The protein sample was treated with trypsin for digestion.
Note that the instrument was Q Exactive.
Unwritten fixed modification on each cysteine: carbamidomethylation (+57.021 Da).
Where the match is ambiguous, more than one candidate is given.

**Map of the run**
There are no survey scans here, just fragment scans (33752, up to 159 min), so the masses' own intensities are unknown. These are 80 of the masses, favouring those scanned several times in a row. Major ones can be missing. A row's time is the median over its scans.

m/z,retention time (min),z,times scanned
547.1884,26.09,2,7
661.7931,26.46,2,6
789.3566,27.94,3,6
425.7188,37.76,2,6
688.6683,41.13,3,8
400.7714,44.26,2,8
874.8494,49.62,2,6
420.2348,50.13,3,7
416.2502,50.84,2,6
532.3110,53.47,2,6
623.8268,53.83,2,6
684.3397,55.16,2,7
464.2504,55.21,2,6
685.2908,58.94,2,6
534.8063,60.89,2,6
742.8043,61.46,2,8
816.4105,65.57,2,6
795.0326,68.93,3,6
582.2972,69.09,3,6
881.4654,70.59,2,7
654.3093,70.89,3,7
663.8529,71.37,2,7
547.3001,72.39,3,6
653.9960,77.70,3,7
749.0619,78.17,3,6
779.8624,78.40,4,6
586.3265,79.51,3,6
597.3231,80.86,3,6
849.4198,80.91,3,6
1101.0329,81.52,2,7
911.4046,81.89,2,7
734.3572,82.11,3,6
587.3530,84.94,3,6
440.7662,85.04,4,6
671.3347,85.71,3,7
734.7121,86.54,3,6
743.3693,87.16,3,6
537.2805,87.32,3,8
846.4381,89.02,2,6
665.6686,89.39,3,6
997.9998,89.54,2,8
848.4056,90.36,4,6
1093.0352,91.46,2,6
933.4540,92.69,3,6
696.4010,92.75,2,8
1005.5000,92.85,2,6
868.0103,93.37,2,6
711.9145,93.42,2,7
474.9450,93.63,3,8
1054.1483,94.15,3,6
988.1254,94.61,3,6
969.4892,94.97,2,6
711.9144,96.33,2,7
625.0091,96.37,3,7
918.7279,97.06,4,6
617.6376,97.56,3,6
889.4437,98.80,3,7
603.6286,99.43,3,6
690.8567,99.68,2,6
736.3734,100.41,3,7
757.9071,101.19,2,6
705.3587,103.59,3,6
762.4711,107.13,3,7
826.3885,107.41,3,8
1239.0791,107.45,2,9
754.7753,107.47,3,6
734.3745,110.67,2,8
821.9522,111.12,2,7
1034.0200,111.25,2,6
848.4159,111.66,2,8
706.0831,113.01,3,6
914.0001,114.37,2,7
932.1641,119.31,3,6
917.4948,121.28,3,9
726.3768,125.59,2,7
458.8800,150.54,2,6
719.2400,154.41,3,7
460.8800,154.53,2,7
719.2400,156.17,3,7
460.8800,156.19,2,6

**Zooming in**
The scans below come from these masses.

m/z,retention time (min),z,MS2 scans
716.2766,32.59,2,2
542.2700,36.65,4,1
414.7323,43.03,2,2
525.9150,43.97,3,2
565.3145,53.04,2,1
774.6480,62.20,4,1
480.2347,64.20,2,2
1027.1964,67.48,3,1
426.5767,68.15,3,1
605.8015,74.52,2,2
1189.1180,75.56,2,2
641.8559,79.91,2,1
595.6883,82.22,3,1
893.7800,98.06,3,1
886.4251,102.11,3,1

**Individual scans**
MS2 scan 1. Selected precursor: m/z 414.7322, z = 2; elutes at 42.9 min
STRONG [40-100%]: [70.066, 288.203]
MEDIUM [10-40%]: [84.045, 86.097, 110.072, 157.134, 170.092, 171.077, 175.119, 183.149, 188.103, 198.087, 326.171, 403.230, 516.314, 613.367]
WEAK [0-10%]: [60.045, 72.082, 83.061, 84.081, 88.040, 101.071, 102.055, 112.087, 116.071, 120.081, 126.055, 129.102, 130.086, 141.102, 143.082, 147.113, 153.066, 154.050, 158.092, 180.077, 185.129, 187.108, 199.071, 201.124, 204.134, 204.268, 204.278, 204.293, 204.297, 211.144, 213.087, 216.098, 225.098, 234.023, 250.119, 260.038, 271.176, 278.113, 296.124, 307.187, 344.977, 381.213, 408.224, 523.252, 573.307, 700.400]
Peak annotations: y1+ 175.119, y2+ 288.203, y3+ 403.230, y4+ 516.314, y5+ 613.367, y5++ 307.187, y6+ 700.400, b2+ 216.098, y1-NH3+ 158.092, y2-NH3+ 271.176, b2-H2O+ 198.087, b2-NH3+ 199.071, b3-NH3+ 296.124, b4-H2O+ 408.224, b5-H2O+ 523.252, a1+ 101.071, a2+ 188.103, internal PI-CO 183.149, internal PI 211.144, internal PID 326.171, immonium S 60.045, immonium P 70.066, immonium Q-NH3 84.045, immonium L/I 86.097, immonium D 88.040, immonium R-NH3 112.087
Proposed peptide: QSPIDIR
Probability: 0.95

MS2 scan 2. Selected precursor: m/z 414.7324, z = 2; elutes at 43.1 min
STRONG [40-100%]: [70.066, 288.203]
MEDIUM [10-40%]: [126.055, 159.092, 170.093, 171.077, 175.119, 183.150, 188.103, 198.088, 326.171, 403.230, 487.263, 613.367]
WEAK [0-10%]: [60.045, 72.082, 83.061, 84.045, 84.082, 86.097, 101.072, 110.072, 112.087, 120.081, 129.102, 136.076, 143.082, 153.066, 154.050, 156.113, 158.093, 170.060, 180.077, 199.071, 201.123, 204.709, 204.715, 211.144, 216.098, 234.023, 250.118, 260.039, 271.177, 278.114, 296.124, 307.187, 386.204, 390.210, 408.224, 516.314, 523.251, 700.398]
Same precursor as scan 1 and at about the same time. Recurring here: that scan's b2+, y1+, y2+, y3+, y4+, y5+, y5++ and y6+.
Peak annotations: y1+ 175.119, y2+ 288.203, y3+ 403.230, y4+ 516.314, y5+ 613.367, y5++ 307.187, y6+ 700.398, b2+ 216.098, y1-NH3+ 158.093, y2-NH3+ 271.177, y3-NH3+ 386.204, b2-H2O+ 198.088, b2-NH3+ 199.071, b3-NH3+ 296.124, b4-H2O+ 408.224, b5-H2O+ 523.251, a1+ 101.072, a2+ 188.103, internal PI-CO 183.150, internal PI 211.144, internal PID 326.171, immonium S 60.045, immonium P 70.066, immonium Q-NH3 84.045, immonium L/I 86.097, immonium R-NH3 112.087
Proposed peptide: QSPIDIR
Probability: 0.98

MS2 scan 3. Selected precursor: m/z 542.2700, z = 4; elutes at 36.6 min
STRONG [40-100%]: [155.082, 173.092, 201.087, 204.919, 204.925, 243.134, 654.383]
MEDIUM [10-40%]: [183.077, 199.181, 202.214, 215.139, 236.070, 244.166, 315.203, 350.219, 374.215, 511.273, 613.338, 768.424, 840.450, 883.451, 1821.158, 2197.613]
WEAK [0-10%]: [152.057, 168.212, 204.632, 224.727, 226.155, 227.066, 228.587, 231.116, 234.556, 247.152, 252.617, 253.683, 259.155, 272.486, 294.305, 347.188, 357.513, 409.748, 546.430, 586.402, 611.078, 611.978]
Peak annotations: y2+ 244.166, y3+ 315.203, y6+ 654.383, y7+ 768.424, y8+ 883.451, b2+ 201.087, y2-H2O+ 226.155, b2-H2O+ 183.077, a2+ 173.092
Proposed peptide: AEEKSSPEPKAEDNPIEAPK
Probability: 0.90

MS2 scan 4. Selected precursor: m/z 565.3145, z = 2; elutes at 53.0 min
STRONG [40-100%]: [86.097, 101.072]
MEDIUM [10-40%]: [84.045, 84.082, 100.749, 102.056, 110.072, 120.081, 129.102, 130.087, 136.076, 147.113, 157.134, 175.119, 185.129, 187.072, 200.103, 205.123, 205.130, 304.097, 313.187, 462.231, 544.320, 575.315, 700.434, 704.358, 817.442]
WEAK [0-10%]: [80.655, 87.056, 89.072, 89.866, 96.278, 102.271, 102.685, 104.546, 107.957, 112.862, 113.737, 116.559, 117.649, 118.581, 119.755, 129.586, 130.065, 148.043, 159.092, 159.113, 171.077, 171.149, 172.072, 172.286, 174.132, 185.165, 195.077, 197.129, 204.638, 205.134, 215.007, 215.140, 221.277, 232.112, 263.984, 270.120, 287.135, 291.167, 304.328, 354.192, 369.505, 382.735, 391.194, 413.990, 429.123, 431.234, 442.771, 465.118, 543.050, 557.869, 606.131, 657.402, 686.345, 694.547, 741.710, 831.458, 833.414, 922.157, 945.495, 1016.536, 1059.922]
Peak annotations: y1+ 175.119, y3+ 391.194, y4+ 462.231, y5+ 575.315, y6+ 704.358, y7+ 817.442, y8+ 945.495, y9+ 1016.536, b2+ 185.129, b3+ 313.187, y2-NH3+ 287.135, y6-H2O+ 686.345, a2+ 157.134, immonium E-H2O 84.045, immonium L/I 86.097, immonium Q 101.072, immonium E 102.056
Proposed peptide: IAQLELASER
Probability: 0.99

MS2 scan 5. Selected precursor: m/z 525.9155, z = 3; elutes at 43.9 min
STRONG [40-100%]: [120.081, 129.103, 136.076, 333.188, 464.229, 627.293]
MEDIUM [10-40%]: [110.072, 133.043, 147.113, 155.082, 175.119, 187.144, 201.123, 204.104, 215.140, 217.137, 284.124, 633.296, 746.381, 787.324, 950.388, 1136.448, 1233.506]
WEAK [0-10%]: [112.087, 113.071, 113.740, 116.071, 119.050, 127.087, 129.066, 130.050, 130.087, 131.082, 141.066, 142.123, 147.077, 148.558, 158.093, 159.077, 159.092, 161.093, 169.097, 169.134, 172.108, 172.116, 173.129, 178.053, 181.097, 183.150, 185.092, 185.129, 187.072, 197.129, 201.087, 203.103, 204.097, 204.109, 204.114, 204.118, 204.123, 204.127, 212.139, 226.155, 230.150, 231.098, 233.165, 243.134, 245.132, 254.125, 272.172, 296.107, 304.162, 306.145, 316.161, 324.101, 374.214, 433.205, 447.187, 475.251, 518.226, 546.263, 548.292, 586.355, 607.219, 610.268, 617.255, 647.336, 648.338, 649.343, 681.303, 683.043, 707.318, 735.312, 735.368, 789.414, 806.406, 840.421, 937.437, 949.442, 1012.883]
Peak annotations: y1+ 175.119, y3+ 333.188, y4+ 464.229, y5+ 627.293, y6+ 787.324, y7+ 950.388, y9+ 1136.448, y10+ 1233.506, y10++ 617.255, y11++ 681.303, b2+ 215.140, b7+ 789.414, b8+ 949.442, y1-NH3+ 158.093, y3-NH3+ 316.161, y5-NH3+ 610.268, b2-H2O+ 197.129, a2+ 187.144, internal PGE 284.124, internal PGEY 447.187, internal PGEYC 607.219, immonium R-NH3 112.087, immonium C(cam) 133.043, immonium Y 136.076
Proposed peptide: ITKPGEYCYMGTR
Probability: 0.99

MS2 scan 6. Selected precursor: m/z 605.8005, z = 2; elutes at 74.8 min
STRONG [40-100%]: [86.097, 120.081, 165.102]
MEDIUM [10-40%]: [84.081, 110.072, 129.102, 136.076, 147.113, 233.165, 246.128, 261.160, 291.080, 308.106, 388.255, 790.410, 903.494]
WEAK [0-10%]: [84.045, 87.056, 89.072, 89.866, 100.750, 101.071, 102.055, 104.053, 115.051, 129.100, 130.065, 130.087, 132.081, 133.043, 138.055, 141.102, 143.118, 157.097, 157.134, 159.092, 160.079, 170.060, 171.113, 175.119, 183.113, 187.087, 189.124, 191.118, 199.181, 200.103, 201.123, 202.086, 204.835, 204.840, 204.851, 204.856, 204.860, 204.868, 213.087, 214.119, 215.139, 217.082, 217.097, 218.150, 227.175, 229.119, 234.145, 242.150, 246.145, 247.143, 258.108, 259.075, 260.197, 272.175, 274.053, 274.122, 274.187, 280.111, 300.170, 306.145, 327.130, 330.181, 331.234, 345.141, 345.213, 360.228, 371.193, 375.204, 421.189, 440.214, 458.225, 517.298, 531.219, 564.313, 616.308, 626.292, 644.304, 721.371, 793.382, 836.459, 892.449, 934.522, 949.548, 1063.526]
Peak annotations: y1+ 147.113, y2+ 260.197, y3+ 331.234, y4+ 388.255, y5+ 517.298, y7+ 790.410, y8+ 903.494, y9+ 1063.526, b2+ 308.106, b3+ 421.189, y1-H2O+ 129.102, y1-NH3+ 130.087, a2+ 280.111, internal SE 217.082, internal GAI 242.150, internal CI-CO 246.128, internal EGA 258.108, internal IW-CO 272.175, internal CI 274.122, internal IW 300.170, internal SEGA 345.141, internal EGAI 371.193, immonium E-H2O 84.045, immonium K-NH3 84.081, immonium L/I 86.097, immonium E 102.055, immonium F 120.081, immonium C(cam) 133.043, immonium W 159.092
Proposed peptide: FCIWSEGAIK
Probability: 0.99

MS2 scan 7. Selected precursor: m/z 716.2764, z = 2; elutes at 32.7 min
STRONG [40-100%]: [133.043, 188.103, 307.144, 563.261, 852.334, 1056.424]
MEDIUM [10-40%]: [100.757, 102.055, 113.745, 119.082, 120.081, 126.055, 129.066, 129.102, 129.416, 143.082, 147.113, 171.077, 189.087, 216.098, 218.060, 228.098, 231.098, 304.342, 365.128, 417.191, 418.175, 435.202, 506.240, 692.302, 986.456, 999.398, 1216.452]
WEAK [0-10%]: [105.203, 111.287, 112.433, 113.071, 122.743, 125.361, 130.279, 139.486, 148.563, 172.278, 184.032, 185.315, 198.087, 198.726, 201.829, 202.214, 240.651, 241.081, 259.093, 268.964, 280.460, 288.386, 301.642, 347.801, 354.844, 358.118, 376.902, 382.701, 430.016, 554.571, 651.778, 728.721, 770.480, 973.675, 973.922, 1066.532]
Peak annotations: y1+ 147.113, y2+ 307.144, y3+ 435.202, y4+ 506.240, y5+ 563.261, y6+ 692.302, y7+ 852.334, y8+ 999.398, y9+ 1056.424, y10+ 1216.452, b2+ 216.098, y1-H2O+ 129.102, y3-H2O+ 417.191, y3-NH3+ 418.175, b2-H2O+ 198.087, b3-H2O+ 358.118, a2+ 188.103, internal GA 129.066, internal CG 218.060, internal CGF 365.128, immonium E 102.055, immonium F 120.081, immonium C(cam) 133.043
Proposed peptide: NTCGFCEGAQCK
Probability: 0.99

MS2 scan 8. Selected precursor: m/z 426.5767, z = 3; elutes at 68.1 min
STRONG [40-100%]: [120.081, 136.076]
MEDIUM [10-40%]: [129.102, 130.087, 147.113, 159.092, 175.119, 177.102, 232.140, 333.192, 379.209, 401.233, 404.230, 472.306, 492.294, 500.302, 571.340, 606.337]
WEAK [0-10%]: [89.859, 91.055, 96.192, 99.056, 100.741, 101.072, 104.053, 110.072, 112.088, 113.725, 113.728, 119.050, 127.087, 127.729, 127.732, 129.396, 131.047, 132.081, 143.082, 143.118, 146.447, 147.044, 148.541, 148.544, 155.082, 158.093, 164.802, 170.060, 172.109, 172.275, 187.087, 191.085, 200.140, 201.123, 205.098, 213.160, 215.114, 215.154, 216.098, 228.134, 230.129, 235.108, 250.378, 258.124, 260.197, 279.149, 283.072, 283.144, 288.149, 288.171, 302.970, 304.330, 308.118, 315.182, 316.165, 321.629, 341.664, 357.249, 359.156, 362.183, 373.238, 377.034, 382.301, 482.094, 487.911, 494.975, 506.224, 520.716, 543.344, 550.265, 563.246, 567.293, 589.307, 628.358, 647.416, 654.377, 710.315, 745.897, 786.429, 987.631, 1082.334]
Peak annotations: y1+ 175.119, y2+ 232.140, y3+ 379.209, y4+ 492.294, y5+ 606.337, b2+ 288.149, b3+ 401.233, b4+ 500.302, b5+ 571.340, b7+ 786.429, y1-NH3+ 158.093, y2-NH3+ 215.114, y3-NH3+ 362.183, y5-NH3+ 589.307, b6-H2O+ 654.377, a3+ 373.238, a4+ 472.306, a5+ 543.344, immonium M 104.053, immonium R-NH3 112.088, immonium F 120.081
Proposed peptide: RMLVATNLFGR
Probability: 0.99
Probable co-eluting peptide: GFKDDFYAWK, charge 3, m/z 426.21; its peaks: y1+ 147.113, b2+ 205.098, b3+ 333.192, y3+ 404.230, b5+ 563.246, y4+ 567.293, b6+ 710.315

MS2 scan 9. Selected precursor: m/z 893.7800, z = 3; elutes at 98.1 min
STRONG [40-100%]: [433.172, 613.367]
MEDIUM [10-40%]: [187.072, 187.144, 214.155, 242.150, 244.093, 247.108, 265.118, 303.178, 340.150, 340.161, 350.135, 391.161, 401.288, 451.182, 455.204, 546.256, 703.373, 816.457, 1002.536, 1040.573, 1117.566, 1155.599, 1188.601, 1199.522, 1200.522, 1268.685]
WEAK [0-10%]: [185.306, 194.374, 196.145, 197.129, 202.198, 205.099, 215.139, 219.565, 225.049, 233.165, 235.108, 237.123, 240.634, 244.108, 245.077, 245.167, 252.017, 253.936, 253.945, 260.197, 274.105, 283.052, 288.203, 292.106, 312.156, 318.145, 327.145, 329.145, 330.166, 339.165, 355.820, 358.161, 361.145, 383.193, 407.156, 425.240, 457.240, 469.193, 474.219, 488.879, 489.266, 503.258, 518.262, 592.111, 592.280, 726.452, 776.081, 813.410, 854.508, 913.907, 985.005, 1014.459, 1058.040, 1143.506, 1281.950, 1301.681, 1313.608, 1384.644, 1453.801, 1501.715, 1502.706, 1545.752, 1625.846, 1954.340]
Peak annotations: y2+ 288.203, y3+ 401.288, y5+ 613.367, y6+ 726.452, y7+ 854.508, y9+ 1040.573, y10+ 1155.599, y11+ 1268.685, y13+ 1453.801, y15+ 1625.846, y19++ 1058.040, b2+ 187.072, b3+ 350.135, b4+ 451.182, b4-H2O+ 433.172, b5-H2O+ 546.256, internal TL-CO 187.144, internal TL-H2O 197.129, internal QI-CO 214.155, internal TL 215.139, internal AY 235.108, internal YT-CO 237.123, internal QI 242.150, internal DQ 244.093, internal YT-H2O 247.108, internal YT 265.118, internal VGDG 329.145, internal FDQ 391.161
Proposed peptide: DAYTLFDQVGDGKIDGEQIPDLLR as its M+1 isotope
Probability: 0.80
Close rivals: DAYTLFDQ[Deamidated]VGDGKIDGEQIPDLLR (confidence 0.20)
Either deamidation, or the instrument picked a heavier isotope.

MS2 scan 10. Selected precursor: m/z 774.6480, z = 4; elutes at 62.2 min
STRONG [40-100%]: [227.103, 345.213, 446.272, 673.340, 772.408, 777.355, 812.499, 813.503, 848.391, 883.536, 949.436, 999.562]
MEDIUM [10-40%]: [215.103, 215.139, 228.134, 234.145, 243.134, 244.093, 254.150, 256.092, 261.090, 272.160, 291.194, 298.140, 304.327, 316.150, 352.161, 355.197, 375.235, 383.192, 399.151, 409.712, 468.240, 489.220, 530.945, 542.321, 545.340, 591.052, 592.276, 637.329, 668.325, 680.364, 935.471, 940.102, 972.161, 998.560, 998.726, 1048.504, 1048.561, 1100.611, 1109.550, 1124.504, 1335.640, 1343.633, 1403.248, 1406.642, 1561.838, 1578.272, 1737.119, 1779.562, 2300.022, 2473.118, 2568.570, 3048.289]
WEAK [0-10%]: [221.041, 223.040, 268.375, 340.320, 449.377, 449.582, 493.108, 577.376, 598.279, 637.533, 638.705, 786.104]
Peak annotations: y3+ 345.213, y5+ 592.276, y7+ 777.355, y8+ 848.391, y9+ 949.436, y10+ 1048.504, y11++ 598.279, y13+ 1406.642, b6+ 673.340, b7+ 772.408, b8+ 935.471, b8++ 468.240, b9+ 1048.561, b14+ 1561.838, y6-NH3++ 352.161, internal GTL-H2O 254.150, internal GTL 272.160, internal VDHH 489.220
Proposed peptide: ALVDHHVYLEGTLLKPNM[Oxidation]VTAGQSCPTK
Probability: 0.99

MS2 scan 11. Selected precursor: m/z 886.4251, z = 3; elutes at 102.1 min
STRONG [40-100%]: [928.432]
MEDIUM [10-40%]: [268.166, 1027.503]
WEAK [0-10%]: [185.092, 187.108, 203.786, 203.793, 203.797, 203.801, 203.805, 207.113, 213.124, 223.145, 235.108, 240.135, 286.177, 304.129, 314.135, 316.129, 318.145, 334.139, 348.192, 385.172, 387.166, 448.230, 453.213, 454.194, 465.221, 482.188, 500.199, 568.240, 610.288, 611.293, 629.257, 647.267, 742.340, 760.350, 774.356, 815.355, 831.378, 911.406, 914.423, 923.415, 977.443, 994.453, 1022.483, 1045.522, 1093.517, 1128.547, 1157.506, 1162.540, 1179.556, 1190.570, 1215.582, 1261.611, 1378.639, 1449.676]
Peak annotations: y3+ 448.230, y4+ 611.293, y5+ 774.356, y6+ 831.378, y7+ 928.432, y8+ 1027.503, y9+ 1128.547, y10+ 1215.582, y11+ 1378.639, y12+ 1449.676, y16++ 994.453, b2+ 187.108, b3+ 286.177, b10+ 1045.522, y7-NH3+ 911.406, b3-H2O+ 268.166, b9-H2O+ 914.423, b11-H2O+ 1190.570, b12-H2O+ 1261.611, internal P[Oxidation]A 185.092, internal YA-CO 207.113, internal VP[Oxidation] 213.124, internal YA 235.108, internal P[Oxidation]AE 314.135, internal PGY 318.145, internal ADF 334.139, internal LYA 348.192, internal P[Oxidation]AEA 385.172, internal P[Oxidation]AEAD 500.199, internal PGYYS 568.240, internal P[Oxidation]AEADF 647.267
Proposed peptide: VSVP[Oxidation]AEADFLYAYSTVPGYYSWR
Probability: 0.70
Close rivals: other (confidence 0.30)

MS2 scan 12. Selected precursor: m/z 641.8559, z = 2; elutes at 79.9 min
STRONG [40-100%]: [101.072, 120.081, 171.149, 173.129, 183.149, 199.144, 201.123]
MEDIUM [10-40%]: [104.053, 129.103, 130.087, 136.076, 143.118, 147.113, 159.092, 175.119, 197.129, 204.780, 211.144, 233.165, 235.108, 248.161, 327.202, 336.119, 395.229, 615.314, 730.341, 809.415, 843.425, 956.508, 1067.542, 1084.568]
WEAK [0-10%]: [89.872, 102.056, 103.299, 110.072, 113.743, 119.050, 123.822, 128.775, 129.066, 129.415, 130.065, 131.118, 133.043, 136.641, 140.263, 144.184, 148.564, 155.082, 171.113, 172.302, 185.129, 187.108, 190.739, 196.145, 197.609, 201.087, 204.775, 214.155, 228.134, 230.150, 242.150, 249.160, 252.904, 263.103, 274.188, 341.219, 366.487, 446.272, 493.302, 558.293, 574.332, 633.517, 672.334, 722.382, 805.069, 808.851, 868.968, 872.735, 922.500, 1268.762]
Peak annotations: y1+ 147.113, y2+ 248.161, y3+ 395.229, y4+ 558.293, y5+ 615.314, y6+ 730.341, y7+ 843.425, y8+ 956.508, y9+ 1084.568, b2+ 199.144, b3+ 327.202, y1-H2O+ 129.103, y1-NH3+ 130.087, y2-H2O+ 230.150, y9-NH3+ 1067.542, a2+ 171.149, internal QL-CO 214.155, internal VQ 228.134, internal QL 242.150, internal DGY 336.119, internal VQL 341.219, immonium Q 101.072, immonium F 120.081, immonium Y 136.076
Proposed peptide: VVQLLDGYFTK
Probability: 0.99

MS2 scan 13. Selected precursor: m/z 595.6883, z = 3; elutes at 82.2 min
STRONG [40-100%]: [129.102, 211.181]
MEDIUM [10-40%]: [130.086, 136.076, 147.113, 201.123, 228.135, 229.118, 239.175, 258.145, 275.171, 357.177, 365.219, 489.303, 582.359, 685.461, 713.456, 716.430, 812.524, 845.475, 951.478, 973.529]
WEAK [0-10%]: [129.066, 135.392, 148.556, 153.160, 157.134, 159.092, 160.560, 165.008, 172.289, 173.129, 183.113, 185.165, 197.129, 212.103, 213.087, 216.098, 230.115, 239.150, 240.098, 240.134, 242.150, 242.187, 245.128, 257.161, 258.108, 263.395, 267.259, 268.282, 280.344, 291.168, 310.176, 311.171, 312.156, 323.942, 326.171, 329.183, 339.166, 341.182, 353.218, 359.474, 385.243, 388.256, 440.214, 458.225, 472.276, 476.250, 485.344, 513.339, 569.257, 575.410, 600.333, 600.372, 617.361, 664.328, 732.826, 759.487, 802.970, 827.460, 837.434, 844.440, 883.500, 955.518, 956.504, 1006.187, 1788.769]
Peak annotations: -
Proposed peptide: no confident match

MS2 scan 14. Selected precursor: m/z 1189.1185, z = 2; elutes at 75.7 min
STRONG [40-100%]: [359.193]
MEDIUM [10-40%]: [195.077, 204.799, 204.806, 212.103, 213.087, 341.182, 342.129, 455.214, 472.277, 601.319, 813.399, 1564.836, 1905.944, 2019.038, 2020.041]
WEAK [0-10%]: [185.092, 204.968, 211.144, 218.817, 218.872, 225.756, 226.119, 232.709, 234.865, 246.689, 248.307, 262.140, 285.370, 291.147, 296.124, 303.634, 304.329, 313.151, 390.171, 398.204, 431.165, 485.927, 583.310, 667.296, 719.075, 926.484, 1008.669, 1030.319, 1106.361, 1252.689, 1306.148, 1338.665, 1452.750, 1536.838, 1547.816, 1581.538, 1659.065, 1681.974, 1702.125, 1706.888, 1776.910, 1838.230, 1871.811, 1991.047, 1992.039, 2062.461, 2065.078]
Peak annotations: y2+ 262.140, y3+ 359.193, y4+ 472.277, y5+ 601.319, y7+ 813.399, y8+ 926.484, y18+ 2065.078, b2+ 212.103, b3+ 313.151, b12+ 1338.665, b14+ 1564.836, b16+ 1776.910, b17+ 1905.944, b18+ 2019.038, y3-H2O+ 341.182, y5-H2O+ 583.310, b2-NH3+ 195.077, b3-NH3+ 296.124, b14-NH3+ 1547.816, a14+ 1536.838, a18+ 1991.047, internal PD-CO 185.092, internal LP 211.144, internal PD 213.087, internal PDE 342.129, internal PTAQ 398.204, internal LPDE 455.214, internal PDELPD 667.296, a18+ 13C 1992.039, b18+ 13C 2020.041
Proposed peptide: NPTPTAQTLREELLPDELPDK
Probability: 0.90

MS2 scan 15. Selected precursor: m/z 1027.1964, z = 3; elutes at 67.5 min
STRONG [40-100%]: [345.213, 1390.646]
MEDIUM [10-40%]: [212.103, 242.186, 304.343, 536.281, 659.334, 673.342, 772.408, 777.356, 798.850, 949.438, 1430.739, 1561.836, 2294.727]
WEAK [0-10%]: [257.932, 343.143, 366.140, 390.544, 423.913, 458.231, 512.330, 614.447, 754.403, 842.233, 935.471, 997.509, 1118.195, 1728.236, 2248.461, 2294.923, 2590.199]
Compared with scan 10, the neutral mass is about 16.00 Da lighter. Shared peaks include that scan's b6+, b7+, b8+, b14+, y3+, y7+ and y9+. Shifted by that mass: scan 10's y13+ to 1390.646.
Peak annotations: y3+ 345.213, y7+ 777.356, y9+ 949.438, y13+ 1390.646, b5+ 536.281, b6+ 673.342, b7+ 772.408, b8+ 935.471, b14+ 1561.836, b7-H2O+ 754.403, b12-H2O++ 659.334, b13-H2O+ 1430.739, internal PN 212.103, internal LK 242.186, internal PNM 343.143
Proposed peptide: ALVDHHVYLEGTLLKPNMVTAGQSCPTK
Probability: 0.90

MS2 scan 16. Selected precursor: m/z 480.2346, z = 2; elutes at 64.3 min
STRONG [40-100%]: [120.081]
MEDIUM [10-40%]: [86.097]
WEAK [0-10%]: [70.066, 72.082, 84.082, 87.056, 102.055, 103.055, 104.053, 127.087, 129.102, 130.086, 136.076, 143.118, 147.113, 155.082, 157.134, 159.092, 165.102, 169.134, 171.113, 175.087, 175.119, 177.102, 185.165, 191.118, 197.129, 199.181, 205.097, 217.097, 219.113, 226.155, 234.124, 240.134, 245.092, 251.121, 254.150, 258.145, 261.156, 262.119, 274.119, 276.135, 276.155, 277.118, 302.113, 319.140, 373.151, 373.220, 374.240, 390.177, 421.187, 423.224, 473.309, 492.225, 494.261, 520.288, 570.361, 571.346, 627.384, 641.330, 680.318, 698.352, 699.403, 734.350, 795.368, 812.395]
Peak annotations: y1+ 147.113, y2+ 276.155, y3+ 423.224, y4+ 494.261, y5+ 641.330, y6+ 698.352, y7+ 812.395, b2+ 262.119, b3+ 319.140, y1-H2O+ 129.102, y1-NH3+ 130.086, y2-H2O+ 258.145, y7-NH3+ 795.368, b2-NH3+ 245.092, b3-NH3+ 302.113, a2+ 234.124, internal GF-CO 177.102, internal FA-CO 191.118, internal GF 205.097, internal FA 219.113, internal GFA 276.135, internal FE 277.118, internal NGFA 390.177, immonium K-NH3 84.082, immonium N 87.056, immonium E 102.055, immonium F 120.081
Proposed peptide: FNGFAFEK
Probability: 0.99

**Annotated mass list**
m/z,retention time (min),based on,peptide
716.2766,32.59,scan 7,NTCGFCEGAQCK
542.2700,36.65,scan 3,AEEKSSPEPKAEDNPIEAPK
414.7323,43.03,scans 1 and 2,QSPIDIR
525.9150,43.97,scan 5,ITKPGEYCYMGTR
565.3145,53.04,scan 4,IAQLELASER
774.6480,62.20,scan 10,ALVDHHVYLEGTLLKPNM[Oxidation]VTAGQSCPTK
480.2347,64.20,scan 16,FNGFAFEK
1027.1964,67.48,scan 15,ALVDHHVYLEGTLLKPNMVTAGQSCPTK
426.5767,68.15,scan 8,RMLVATNLFGR
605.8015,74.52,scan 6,FCIWSEGAIK
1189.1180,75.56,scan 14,NPTPTAQTLREELLPDELPDK
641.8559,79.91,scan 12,VVQLLDGYFTK
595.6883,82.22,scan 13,unassigned
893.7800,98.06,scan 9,DAYTLFDQVGDGKIDGEQIPDLLR as its M+1 isotope (uncertain)
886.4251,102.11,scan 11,VSVP[Oxidation]AEADFLYAYSTVPGYYSWR (uncertain)